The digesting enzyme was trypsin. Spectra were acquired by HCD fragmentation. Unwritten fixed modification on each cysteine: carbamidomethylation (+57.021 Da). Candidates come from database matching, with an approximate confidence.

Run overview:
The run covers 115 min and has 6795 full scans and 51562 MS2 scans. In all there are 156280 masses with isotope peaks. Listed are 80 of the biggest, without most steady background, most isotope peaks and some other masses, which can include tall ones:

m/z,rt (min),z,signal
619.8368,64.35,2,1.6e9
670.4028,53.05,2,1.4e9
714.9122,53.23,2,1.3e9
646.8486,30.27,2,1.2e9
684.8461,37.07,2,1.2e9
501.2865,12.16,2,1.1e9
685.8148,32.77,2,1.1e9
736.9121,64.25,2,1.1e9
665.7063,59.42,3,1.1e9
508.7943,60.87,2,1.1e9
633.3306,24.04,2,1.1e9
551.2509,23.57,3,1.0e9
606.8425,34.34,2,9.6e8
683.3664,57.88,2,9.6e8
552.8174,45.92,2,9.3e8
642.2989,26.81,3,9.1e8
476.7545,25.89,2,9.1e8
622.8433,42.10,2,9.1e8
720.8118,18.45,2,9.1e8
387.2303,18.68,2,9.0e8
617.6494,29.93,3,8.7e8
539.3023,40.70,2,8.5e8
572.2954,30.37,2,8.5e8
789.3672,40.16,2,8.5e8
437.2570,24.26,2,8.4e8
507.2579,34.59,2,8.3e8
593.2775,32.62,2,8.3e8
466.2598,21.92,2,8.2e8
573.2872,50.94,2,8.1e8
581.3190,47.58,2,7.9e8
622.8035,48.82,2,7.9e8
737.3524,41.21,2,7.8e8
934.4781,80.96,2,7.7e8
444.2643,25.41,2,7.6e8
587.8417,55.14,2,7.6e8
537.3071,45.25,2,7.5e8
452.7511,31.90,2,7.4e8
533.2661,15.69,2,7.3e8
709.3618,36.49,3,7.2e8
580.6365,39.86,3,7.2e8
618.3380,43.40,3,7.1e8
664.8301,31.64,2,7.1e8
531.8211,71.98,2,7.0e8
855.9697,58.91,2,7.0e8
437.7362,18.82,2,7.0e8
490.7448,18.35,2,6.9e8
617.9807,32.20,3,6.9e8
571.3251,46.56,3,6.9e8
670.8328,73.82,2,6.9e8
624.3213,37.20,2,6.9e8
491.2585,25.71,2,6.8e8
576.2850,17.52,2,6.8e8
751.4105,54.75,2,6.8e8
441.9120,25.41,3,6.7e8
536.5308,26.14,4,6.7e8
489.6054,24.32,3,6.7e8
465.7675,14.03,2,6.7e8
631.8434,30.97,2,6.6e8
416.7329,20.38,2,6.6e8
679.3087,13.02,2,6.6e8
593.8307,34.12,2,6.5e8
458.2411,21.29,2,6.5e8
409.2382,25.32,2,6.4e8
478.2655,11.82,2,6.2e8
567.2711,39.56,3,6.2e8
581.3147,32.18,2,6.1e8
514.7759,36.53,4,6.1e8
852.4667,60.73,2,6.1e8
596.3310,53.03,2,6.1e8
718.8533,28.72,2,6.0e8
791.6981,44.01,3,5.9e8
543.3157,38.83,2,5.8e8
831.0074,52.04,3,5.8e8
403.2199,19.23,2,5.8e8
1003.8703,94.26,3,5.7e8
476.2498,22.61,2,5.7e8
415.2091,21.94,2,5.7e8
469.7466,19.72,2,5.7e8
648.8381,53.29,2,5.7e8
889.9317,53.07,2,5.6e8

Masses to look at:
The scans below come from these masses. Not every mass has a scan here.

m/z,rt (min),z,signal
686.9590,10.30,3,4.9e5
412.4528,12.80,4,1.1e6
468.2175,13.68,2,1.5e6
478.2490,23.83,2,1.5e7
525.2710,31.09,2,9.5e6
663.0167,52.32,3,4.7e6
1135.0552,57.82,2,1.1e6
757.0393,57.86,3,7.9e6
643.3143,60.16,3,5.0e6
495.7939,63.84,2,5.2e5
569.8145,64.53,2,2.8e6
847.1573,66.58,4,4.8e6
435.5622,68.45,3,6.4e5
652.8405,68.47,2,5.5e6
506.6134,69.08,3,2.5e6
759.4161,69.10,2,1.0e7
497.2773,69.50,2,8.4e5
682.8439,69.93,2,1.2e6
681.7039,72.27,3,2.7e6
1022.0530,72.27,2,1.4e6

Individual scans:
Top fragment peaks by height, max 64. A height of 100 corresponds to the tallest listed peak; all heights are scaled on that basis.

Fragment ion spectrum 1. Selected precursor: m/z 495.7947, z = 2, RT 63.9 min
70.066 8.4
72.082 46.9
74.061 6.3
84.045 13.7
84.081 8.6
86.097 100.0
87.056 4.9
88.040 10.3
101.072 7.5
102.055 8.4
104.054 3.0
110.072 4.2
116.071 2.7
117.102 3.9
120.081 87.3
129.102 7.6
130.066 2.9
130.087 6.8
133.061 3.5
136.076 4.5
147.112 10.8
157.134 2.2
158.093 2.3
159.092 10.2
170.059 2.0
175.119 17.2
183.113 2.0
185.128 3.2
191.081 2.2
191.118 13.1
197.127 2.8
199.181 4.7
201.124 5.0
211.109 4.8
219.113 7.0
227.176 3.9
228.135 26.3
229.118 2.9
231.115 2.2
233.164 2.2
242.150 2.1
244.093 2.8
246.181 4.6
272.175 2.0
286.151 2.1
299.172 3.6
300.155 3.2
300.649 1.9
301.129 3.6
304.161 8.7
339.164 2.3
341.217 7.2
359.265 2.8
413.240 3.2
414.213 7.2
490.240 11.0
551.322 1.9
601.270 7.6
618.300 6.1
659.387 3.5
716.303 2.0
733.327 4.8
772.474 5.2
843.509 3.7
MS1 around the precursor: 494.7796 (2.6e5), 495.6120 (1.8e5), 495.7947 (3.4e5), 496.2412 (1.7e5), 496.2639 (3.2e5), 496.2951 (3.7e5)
Sequence: FALNWLVK - 0.99
Ion assignments: 86.097 = immonium L/I, 120.081 = immonium F, 72.082 = immonium V, 228.135 = int(LN), 191.118 = a2, 147.112 = y1, 159.092 = immonium W, 84.081 = immonium K-NH3, 129.102 = y1-H2O, 414.213 = int(LNW), 219.113 = b2, 130.087 = y1-NH3, 772.474 = y6, 87.056 = immonium N, 246.181 = y2, 843.509 = y7, 301.129 = int(NW), 299.172 = int(ALN), 659.387 = y5, 185.128 = int(AL), 359.265 = y3, 157.134 = int(AL-CO)

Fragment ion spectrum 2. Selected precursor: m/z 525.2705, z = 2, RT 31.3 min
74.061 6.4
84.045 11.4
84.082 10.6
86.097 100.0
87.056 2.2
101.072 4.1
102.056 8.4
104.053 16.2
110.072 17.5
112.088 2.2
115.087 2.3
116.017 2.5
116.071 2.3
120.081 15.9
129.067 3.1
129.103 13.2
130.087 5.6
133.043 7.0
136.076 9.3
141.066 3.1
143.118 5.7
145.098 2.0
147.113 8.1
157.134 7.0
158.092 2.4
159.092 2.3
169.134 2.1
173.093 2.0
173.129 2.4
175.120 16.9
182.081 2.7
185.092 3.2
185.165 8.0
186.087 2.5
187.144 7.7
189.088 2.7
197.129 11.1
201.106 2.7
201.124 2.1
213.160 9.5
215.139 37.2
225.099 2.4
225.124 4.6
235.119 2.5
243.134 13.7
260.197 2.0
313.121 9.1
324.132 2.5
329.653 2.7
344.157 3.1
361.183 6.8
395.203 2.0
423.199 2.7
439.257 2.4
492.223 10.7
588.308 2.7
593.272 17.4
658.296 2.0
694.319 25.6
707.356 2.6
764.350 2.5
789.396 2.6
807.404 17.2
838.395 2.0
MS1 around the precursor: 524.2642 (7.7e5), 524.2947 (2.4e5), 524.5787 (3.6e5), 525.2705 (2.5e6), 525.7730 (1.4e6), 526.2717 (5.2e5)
Sequence: ELLTTMGER - 0.99
Ion assignments: 86.097 = immonium L/I, 215.139 = a2, 694.319 = y6, 593.272 = y5, 807.404 = y7, 175.120 = y1, 104.053 = immonium M, 243.134 = b2, 84.045 = immonium E-H2O, 492.223 = y4, 102.056 = a1, 361.183 = y3, 74.061 = immonium T, 225.124 = b2-H2O, 344.157 = y3-NH3, 789.396 = y7-H2O, 158.092 = y1-NH3, 439.257 = b4-H2O, 112.088 = immonium R-NH3, 395.203 = y7-H2O++

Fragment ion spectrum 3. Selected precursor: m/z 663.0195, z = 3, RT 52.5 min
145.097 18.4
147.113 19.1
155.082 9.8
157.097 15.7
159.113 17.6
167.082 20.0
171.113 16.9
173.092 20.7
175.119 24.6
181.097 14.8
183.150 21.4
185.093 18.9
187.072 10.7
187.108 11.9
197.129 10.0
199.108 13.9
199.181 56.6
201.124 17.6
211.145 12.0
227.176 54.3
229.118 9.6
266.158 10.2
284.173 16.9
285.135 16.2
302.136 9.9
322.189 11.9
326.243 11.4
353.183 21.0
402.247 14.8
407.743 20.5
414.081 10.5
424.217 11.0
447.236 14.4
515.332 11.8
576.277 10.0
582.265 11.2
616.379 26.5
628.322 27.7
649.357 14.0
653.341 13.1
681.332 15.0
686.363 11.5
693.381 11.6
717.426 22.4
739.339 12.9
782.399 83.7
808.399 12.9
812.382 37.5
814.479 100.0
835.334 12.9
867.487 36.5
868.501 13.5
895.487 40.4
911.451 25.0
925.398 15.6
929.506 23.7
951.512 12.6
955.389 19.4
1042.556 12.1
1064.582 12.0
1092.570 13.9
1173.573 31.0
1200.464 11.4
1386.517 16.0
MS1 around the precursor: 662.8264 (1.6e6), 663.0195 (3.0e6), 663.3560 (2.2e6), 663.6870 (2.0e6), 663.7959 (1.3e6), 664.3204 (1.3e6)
Sequence: RPVMSGPGIYDPTTILNR - 0.99
Ion assignments: 814.479 = y7, 782.399 = b8, 895.487 = b9, 867.487 = a9, 1173.573 = b11, 628.322 = b6, 616.379 = y5, 175.119 = y1, 929.506 = y8, 717.426 = y6, 407.743 = y7++, 402.247 = y3, 1092.570 = y9, 515.332 = y4

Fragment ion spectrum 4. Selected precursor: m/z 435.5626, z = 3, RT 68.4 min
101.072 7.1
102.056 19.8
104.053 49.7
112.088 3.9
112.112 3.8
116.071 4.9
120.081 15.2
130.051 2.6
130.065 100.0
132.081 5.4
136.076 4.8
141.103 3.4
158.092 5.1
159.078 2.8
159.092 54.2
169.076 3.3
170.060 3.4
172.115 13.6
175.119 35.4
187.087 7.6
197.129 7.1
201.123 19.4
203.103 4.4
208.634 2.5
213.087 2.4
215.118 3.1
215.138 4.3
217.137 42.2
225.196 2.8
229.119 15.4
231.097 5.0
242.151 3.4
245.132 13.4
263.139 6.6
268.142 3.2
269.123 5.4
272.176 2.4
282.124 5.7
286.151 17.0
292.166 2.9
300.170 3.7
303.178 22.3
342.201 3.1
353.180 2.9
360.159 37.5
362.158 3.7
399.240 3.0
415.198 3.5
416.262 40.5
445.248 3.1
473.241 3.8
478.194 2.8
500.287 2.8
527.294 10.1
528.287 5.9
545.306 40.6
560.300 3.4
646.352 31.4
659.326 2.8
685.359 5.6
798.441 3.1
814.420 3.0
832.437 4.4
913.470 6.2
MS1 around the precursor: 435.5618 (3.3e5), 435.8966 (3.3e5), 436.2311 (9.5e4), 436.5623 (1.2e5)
Sequence: MLDLWTELQR - 0.99
Ion assignments: 159.092 = immonium W, 104.053 = immonium M, 217.137 = a2, 545.306 = y4, 416.262 = y3, 360.159 = b3, 175.119 = y1, 646.352 = y5, 303.178 = y2, 102.056 = immonium E, 201.123 = int(LD-CO), 286.151 = y2-NH3, 229.119 = int(LD), 245.132 = b2, 527.294 = y4-H2O, 101.072 = immonium Q, 158.092 = y1-NH3, 231.097 = int(TE), 203.103 = int(TE-CO), 832.437 = y6, 112.088 = immonium R-NH3, 473.241 = b4, 300.170 = int(LW), 415.198 = int(DLW), 242.151 = int(LQ), 445.248 = a4, 342.201 = int(LDL), 814.420 = y6-H2O, 399.240 = y3-NH3, 659.326 = b5, 208.634 = y3++, 213.087 = int(TE-H2O), 272.176 = int(LW-CO)

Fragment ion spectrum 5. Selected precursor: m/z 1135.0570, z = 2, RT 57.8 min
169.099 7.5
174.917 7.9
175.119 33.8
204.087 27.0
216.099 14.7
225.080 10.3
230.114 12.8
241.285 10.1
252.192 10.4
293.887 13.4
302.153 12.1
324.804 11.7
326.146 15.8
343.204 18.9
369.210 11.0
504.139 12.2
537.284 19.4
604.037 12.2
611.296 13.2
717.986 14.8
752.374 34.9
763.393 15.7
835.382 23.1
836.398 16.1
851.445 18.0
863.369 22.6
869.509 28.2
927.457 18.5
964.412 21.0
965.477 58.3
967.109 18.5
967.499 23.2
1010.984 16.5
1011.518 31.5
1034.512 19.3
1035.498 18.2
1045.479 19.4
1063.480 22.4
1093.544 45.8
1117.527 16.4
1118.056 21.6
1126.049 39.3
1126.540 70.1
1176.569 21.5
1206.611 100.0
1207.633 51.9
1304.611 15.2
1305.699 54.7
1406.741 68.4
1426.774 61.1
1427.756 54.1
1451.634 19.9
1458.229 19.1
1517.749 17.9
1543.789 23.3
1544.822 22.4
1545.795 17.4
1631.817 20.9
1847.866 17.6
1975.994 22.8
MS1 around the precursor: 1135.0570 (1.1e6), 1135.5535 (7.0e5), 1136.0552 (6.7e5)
Sequence: FTAGDFSHTVIQNVSQAQYR - 0.99
Ion assignments: 1206.611 = y10, 1126.540 = prec-NH3++, 1406.741 = y12, 965.477 = y8, 1305.699 = y11, 1093.544 = y9, 1126.049 = prec-H2O++, 752.374 = y6, 175.119 = y1, 1543.789 = y13, 863.369 = b8, 1063.480 = b10, 1176.569 = b11, 964.412 = b9, 537.284 = y4, 1045.479 = b10-H2O, 851.445 = y7, 1517.749 = b14, 1010.984 = y18++, 326.146 = int(SHT), 763.393 = y13-H2O++, 1304.611 = b12, 216.099 = int(SQ), 230.114 = int(TAG), 302.153 = b3-H2O

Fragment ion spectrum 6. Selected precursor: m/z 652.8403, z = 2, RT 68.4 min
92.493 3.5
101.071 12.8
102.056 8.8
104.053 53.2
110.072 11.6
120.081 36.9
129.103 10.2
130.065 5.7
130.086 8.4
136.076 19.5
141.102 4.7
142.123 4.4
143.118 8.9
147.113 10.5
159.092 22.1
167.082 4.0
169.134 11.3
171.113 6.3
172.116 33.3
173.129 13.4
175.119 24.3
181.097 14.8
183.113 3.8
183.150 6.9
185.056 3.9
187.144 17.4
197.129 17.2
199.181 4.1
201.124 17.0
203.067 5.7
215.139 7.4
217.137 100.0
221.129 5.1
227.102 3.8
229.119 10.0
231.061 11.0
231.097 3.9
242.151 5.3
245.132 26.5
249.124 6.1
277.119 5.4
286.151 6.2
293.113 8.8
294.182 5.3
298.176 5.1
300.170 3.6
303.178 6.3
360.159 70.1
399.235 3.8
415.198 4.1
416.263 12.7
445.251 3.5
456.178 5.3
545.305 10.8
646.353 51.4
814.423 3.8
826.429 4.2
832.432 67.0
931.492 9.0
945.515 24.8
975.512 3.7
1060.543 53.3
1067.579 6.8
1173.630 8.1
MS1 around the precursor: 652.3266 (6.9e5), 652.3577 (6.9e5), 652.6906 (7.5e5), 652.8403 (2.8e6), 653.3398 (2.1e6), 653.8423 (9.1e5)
Same neutral mass as scan 4, at another charge and at about the same time. Recurring here: scan 4's b2, b3, y1, y2, y3, y4, y5 and y6.
Sequence: MLDLWTELQR - 0.99
Ion assignments: 217.137 = a2, 360.159 = b3, 832.432 = y6, 1060.543 = y8, 104.053 = immonium M, 646.353 = y5, 245.132 = b2, 945.515 = y7, 175.119 = y1, 159.092 = immonium W, 201.124 = int(LD-CO), 101.071 = immonium Q, 416.263 = y3, 545.305 = y4, 229.119 = int(LD), 102.056 = immonium E, 1173.630 = y9, 303.178 = y2, 286.151 = y2-NH3, 242.151 = int(LQ), 415.198 = int(DLW), 231.097 = int(TE), 399.235 = y3-NH3, 814.423 = y6-H2O, 300.170 = int(LW)

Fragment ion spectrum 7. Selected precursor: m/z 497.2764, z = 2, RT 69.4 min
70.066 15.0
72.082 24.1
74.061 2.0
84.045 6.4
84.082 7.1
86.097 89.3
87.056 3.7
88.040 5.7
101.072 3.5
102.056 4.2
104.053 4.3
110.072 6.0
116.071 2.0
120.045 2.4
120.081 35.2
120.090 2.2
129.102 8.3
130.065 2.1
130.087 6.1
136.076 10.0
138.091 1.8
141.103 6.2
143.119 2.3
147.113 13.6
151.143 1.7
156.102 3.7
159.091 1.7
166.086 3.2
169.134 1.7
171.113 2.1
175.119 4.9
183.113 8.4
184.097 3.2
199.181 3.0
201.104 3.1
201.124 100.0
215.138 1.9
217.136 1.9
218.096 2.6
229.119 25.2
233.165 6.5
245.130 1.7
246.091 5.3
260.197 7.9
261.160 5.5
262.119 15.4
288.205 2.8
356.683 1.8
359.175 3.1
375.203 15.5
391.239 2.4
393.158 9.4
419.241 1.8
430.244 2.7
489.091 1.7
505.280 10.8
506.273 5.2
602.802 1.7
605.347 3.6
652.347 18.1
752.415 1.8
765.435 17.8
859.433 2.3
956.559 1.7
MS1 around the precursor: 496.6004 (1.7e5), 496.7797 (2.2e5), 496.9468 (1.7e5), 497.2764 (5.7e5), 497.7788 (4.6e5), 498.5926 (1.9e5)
Sequence: DLLFNMLK - 0.99
Ion assignments: 201.124 = a2, 86.097 = immonium L/I, 120.081 = immonium F, 229.119 = b2, 652.347 = y5, 765.435 = y6, 375.203 = int(LFN), 262.119 = int(FN), 147.113 = y1, 505.280 = y4, 393.158 = int(FNM), 129.102 = y1-H2O, 260.197 = y2, 84.082 = immonium K-NH3, 233.165 = int(LF-CO), 130.087 = y1-NH3, 88.040 = a1, 261.160 = int(LF), 246.091 = int(NM), 104.053 = immonium M, 87.056 = immonium N, 359.175 = int(NML), 218.096 = int(NM-CO), 391.239 = y3, 217.136 = int(ML-CO), 245.130 = int(ML)

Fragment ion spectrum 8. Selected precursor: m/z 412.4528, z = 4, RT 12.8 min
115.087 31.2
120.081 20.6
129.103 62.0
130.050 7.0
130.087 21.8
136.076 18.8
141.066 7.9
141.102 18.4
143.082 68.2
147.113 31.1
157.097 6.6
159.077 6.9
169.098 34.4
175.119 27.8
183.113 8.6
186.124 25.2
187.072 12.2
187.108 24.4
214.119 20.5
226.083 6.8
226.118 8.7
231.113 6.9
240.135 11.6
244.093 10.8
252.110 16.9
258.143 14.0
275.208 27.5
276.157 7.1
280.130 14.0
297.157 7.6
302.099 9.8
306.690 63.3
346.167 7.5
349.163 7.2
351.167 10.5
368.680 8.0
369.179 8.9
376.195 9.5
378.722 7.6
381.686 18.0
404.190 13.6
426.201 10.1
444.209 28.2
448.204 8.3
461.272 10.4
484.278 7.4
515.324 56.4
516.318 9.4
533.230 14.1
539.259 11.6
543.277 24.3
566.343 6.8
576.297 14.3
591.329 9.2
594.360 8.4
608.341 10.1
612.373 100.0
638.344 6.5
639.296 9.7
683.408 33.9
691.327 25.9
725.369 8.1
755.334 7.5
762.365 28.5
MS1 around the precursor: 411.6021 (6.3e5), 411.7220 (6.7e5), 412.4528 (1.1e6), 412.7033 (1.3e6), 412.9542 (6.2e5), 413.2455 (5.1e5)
Sequence: KEGEVENVADDADKK - 0.99
Ion assignments: 129.103 = y1-H2O, 147.113 = y1, 762.365 = y7, 444.209 = b4, 275.208 = y2, 691.327 = y6, 187.108 = y3-NH3++, 543.277 = b5, 130.087 = y1-NH3, 381.686 = y7++, 576.297 = y5, 258.143 = b2, 240.135 = b2-H2O, 461.272 = y4, 426.201 = b4-H2O, 302.099 = int(ADD), 297.157 = b3-H2O, 346.167 = y6++, 231.113 = y6+++

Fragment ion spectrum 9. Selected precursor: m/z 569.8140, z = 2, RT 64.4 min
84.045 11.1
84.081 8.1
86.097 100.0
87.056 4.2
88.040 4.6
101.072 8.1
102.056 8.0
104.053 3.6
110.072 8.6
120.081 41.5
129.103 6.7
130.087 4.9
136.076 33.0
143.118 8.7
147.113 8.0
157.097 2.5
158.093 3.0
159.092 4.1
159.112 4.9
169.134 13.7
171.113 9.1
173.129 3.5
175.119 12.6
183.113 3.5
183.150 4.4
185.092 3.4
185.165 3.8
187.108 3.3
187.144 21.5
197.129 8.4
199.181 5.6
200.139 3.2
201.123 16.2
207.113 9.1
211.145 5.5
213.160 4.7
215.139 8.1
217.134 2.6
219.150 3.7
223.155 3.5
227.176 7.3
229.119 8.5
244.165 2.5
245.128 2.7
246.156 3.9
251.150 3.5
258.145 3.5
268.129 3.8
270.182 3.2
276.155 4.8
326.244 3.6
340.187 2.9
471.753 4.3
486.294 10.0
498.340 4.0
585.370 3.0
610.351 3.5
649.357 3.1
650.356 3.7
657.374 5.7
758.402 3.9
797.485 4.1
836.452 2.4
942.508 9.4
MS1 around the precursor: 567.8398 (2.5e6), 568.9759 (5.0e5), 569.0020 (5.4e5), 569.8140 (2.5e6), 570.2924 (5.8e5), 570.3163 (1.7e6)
Sequence: not identified

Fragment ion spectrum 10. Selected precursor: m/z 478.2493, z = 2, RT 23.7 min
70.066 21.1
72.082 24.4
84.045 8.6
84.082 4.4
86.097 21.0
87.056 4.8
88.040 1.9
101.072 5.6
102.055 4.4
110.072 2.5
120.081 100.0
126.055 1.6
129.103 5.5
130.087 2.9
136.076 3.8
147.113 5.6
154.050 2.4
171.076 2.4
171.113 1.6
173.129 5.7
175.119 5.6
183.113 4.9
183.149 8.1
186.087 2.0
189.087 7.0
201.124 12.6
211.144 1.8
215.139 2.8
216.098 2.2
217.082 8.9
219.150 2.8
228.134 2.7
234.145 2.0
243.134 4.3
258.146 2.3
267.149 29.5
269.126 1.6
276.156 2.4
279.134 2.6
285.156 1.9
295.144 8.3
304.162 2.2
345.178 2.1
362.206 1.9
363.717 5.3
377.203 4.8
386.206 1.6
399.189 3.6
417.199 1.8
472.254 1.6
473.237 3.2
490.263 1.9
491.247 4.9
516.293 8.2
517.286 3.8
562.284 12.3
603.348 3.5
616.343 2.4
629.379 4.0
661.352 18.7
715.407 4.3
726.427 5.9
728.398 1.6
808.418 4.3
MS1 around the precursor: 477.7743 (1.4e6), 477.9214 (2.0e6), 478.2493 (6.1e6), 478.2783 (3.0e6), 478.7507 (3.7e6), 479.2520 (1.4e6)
Sequence: FFVANTEK - 0.99
Ion assignments: 120.081 = immonium F, 267.149 = a2, 72.082 = immonium V, 661.352 = y6, 562.284 = y5, 84.045 = immonium E-H2O, 295.144 = b2, 147.113 = y1, 129.103 = y1-H2O, 491.247 = y4, 377.203 = y3, 87.056 = immonium N, 84.082 = immonium K-NH3, 102.055 = immonium E, 808.418 = y7, 473.237 = y4-H2O, 130.087 = y1-NH3, 276.156 = y2, 258.146 = y2-H2O, 216.098 = int(NT), 186.087 = int(AN), 285.156 = int(VAN), 386.206 = int(VANT), 171.113 = int(VA)

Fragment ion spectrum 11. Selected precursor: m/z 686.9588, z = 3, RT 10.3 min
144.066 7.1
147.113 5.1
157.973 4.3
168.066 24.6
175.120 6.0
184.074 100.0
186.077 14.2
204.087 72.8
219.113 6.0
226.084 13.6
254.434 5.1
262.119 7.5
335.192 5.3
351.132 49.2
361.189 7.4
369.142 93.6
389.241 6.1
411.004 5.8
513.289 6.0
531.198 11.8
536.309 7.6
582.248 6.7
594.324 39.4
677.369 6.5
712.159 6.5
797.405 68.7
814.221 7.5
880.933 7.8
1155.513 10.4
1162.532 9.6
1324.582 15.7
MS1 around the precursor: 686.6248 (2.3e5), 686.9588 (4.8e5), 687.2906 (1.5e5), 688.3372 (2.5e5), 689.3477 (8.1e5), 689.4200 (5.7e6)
Sequence: not identified

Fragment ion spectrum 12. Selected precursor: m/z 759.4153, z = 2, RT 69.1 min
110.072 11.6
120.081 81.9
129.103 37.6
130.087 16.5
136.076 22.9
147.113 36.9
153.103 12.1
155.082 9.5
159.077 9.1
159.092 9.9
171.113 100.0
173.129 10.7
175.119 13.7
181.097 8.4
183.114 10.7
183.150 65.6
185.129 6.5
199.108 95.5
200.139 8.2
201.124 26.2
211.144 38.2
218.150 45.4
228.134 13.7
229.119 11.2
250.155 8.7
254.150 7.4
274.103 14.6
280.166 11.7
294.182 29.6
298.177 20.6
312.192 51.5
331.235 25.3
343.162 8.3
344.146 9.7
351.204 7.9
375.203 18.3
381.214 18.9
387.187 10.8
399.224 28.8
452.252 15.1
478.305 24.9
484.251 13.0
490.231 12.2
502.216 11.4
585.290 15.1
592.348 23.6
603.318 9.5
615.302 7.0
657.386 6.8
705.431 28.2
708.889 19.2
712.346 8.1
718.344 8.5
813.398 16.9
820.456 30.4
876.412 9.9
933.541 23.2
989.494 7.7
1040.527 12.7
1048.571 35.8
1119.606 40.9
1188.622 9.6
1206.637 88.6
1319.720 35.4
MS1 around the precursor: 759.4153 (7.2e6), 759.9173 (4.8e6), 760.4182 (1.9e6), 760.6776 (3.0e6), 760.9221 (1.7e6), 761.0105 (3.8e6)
Sequence: TPLSADLDLNFLAK - 0.99
Ion assignments: 171.113 = a2, 199.108 = b2, 1206.637 = y11, 120.081 = immonium F, 183.150 = int(PL-CO), 312.192 = b3, 218.150 = y2, 1119.606 = y10, 211.144 = int(PL), 129.103 = y1-H2O, 147.113 = y1, 1048.571 = y9, 1319.720 = y12, 820.456 = y7, 294.182 = b3-H2O, 399.224 = b4, 705.431 = y6, 201.124 = y2-NH3, 331.235 = y3, 478.305 = y4, 592.348 = y5, 933.541 = y8, 298.177 = int(PLS), 708.889 = y13++, 381.214 = b4-H2O, 375.203 = int(LNF), 813.398 = b8, 130.087 = y1-NH3, 452.252 = b5-H2O, 585.290 = b6, 274.103 = int(SAD), 228.134 = int(LN), 1040.527 = b10, 490.231 = int(DLNF), 280.166 = int(PLS-H2O), 229.119 = int(DL), 387.187 = int(LSAD), 344.146 = int(DLD), 1188.622 = y11-H2O, 159.077 = int(SA), 181.097 = b2-H2O, 343.162 = int(DLN), 200.139 = y2-H2O, 185.129 = int(LA)

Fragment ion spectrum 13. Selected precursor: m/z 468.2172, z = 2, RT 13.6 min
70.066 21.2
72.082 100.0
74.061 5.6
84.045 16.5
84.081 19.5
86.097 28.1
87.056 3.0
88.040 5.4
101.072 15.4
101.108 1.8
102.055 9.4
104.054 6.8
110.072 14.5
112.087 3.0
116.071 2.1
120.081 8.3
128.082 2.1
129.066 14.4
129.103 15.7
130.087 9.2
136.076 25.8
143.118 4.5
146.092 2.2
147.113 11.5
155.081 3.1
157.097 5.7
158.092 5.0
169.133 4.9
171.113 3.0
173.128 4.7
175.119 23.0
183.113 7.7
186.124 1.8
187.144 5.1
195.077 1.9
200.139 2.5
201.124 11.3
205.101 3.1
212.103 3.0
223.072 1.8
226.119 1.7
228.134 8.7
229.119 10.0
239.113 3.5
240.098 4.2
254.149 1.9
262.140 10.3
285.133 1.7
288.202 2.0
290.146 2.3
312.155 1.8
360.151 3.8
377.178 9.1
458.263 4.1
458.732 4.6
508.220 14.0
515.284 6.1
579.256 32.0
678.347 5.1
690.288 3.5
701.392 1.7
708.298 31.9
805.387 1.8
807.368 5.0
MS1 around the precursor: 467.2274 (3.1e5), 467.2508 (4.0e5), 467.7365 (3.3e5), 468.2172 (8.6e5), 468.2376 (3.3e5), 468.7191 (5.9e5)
Sequence: GAVEAMSDR - 0.99
Ion assignments: 72.082 = immonium V, 579.256 = y5, 708.298 = y6, 175.119 = y1, 84.045 = immonium E-H2O, 101.072 = a2, 129.066 = b2, 508.220 = y4, 201.124 = int(VE-CO), 229.119 = int(VE), 102.055 = immonium E, 377.178 = y3, 228.134 = b3, 104.054 = immonium M, 88.040 = immonium D, 807.368 = y7, 158.092 = y1-NH3, 143.118 = int(AV-CO), 360.151 = y3-NH3, 690.288 = y6-H2O, 112.087 = immonium R-NH3, 171.113 = int(AV), 200.139 = a3, 290.146 = y2

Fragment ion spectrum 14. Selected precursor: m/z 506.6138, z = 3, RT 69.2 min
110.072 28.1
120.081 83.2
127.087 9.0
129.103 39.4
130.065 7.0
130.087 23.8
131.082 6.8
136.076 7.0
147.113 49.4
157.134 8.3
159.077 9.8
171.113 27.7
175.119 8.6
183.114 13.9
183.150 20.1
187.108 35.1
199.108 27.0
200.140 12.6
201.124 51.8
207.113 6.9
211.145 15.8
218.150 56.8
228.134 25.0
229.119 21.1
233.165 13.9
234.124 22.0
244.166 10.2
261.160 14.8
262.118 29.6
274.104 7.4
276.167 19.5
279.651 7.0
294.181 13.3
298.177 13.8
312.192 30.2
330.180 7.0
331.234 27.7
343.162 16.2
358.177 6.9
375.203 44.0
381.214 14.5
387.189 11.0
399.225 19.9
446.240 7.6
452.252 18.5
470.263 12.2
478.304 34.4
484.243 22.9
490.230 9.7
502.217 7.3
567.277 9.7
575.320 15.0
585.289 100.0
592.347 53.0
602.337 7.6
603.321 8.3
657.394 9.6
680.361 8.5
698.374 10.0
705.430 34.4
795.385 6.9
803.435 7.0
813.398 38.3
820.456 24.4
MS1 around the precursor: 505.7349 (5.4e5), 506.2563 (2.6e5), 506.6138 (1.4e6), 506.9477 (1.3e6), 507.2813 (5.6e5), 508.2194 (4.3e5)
The same neutral mass as scan 12, in a different charge state and at about the same time. The peaks in common include scan 12's b8, y1, y2, y3, y4, y5, y6 and y7.
Sequence: TPLSADLDLNFLAK - 0.95
Ion assignments: 585.289 = b6, 120.081 = immonium F, 218.150 = y2, 592.347 = y5, 201.124 = y2-NH3, 147.113 = y1, 375.203 = int(LNF), 129.103 = y1-H2O, 813.398 = b8, 705.430 = y6, 478.304 = y4, 312.192 = b3, 262.118 = int(NF), 171.113 = a2, 331.234 = y3, 199.108 = b2, 228.134 = int(LN), 820.456 = y7, 130.087 = y1-NH3, 484.243 = int(PLSAD), 234.124 = int(NF-CO), 229.119 = int(DL), 183.150 = int(PL-CO), 399.225 = b4, 452.252 = b5-H2O, 343.162 = int(DLN), 211.145 = int(PL), 575.320 = y5-NH3, 261.160 = int(FL), 381.214 = b4-H2O, 233.165 = int(FL-CO), 298.177 = int(PLS), 294.181 = b3-H2O, 200.140 = y2-H2O, 470.263 = b5, 387.189 = int(LSAD), 698.374 = b7, 159.077 = int(SA), 567.277 = b6-H2O, 490.230 = int(DLNF), 680.361 = b7-H2O, 446.240 = int(NFLA), 274.104 = int(SAD), 803.435 = y7-NH3, 795.385 = b8-H2O, 131.082 = int(SA-CO)

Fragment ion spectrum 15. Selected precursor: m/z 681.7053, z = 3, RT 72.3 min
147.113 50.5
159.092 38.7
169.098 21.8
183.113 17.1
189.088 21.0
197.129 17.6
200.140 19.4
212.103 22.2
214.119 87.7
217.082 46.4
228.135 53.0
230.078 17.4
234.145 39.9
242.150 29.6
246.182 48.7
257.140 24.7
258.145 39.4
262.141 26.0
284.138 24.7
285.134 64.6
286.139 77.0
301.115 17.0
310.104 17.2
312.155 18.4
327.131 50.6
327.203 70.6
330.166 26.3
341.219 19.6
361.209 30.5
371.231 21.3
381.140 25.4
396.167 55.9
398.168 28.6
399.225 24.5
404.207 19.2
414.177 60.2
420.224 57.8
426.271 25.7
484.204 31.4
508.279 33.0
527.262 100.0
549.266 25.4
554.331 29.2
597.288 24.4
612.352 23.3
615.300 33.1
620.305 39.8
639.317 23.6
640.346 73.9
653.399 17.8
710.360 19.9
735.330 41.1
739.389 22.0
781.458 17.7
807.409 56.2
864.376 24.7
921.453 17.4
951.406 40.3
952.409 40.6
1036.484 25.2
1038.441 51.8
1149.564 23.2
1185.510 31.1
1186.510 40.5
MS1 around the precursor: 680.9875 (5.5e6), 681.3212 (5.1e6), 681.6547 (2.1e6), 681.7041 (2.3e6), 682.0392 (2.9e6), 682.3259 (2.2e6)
Sequence: VNIVQVQILDNPAMFVDK - 0.99
Ion assignments: 214.119 = b2, 327.203 = b3, 807.409 = y7, 327.131 = int(DNP), 147.113 = y1, 508.279 = y4, 361.209 = y3, 554.331 = b5, 398.168 = int(DNPA), 262.141 = y2, 426.271 = b4, 1036.484 = y9, 639.317 = y5, 1149.564 = y10, 710.360 = y6, 341.219 = int(IVQ), 404.207 = y7++, 653.399 = b6, 781.458 = b7, 921.453 = y8

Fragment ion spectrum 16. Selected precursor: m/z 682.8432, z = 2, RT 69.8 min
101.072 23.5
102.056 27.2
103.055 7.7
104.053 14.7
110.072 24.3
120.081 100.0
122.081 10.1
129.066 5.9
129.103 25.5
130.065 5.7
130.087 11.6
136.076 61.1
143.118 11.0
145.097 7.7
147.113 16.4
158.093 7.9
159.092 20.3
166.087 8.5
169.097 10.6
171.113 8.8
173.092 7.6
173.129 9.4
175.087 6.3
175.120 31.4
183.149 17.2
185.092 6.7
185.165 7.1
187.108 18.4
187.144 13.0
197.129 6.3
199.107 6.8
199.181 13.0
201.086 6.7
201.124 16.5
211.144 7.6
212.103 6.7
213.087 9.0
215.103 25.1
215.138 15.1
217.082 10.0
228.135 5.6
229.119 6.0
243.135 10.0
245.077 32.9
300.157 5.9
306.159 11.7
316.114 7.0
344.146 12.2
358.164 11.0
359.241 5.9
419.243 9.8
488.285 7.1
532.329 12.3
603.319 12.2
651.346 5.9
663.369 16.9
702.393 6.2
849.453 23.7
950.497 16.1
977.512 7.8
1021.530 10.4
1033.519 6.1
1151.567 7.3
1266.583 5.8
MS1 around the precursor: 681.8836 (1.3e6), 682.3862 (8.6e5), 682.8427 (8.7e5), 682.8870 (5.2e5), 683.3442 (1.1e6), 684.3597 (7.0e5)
Sequence: VDEATWMLLMR - 0.99
Ion assignments: 175.120 = y1, 102.056 = immonium E, 215.103 = b2, 849.453 = y6, 159.092 = immonium W, 187.108 = a2, 663.369 = y5, 950.497 = y7, 104.053 = immonium M, 532.329 = y4, 344.146 = b3, 306.159 = y2, 1021.530 = y8, 419.243 = y3, 158.093 = y1-NH3, 316.114 = int(DEA)

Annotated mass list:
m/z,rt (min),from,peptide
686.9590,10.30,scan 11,unlabelled
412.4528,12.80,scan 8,KEGEVENVADDADKK
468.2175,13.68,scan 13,GAVEAMSDR
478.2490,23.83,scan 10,FFVANTEK
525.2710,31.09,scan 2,ELLTTMGER
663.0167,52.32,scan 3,RPVMSGPGIYDPTTILNR
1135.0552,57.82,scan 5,FTAGDFSHTVIQNVSQAQYR
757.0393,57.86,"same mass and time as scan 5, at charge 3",FTAGDFSHTVIQNVSQAQYR
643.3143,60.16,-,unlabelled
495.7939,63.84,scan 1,FALNWLVK
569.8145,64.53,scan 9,unlabelled
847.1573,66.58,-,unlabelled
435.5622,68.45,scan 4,MLDLWTELQR
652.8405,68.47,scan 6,MLDLWTELQR
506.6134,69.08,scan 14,TPLSADLDLNFLAK
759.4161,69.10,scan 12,TPLSADLDLNFLAK
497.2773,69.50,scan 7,DLLFNMLK
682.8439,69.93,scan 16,VDEATWMLLMR
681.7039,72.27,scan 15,VNIVQVQILDNPAMFVDK
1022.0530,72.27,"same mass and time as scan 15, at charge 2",VNIVQVQILDNPAMFVDK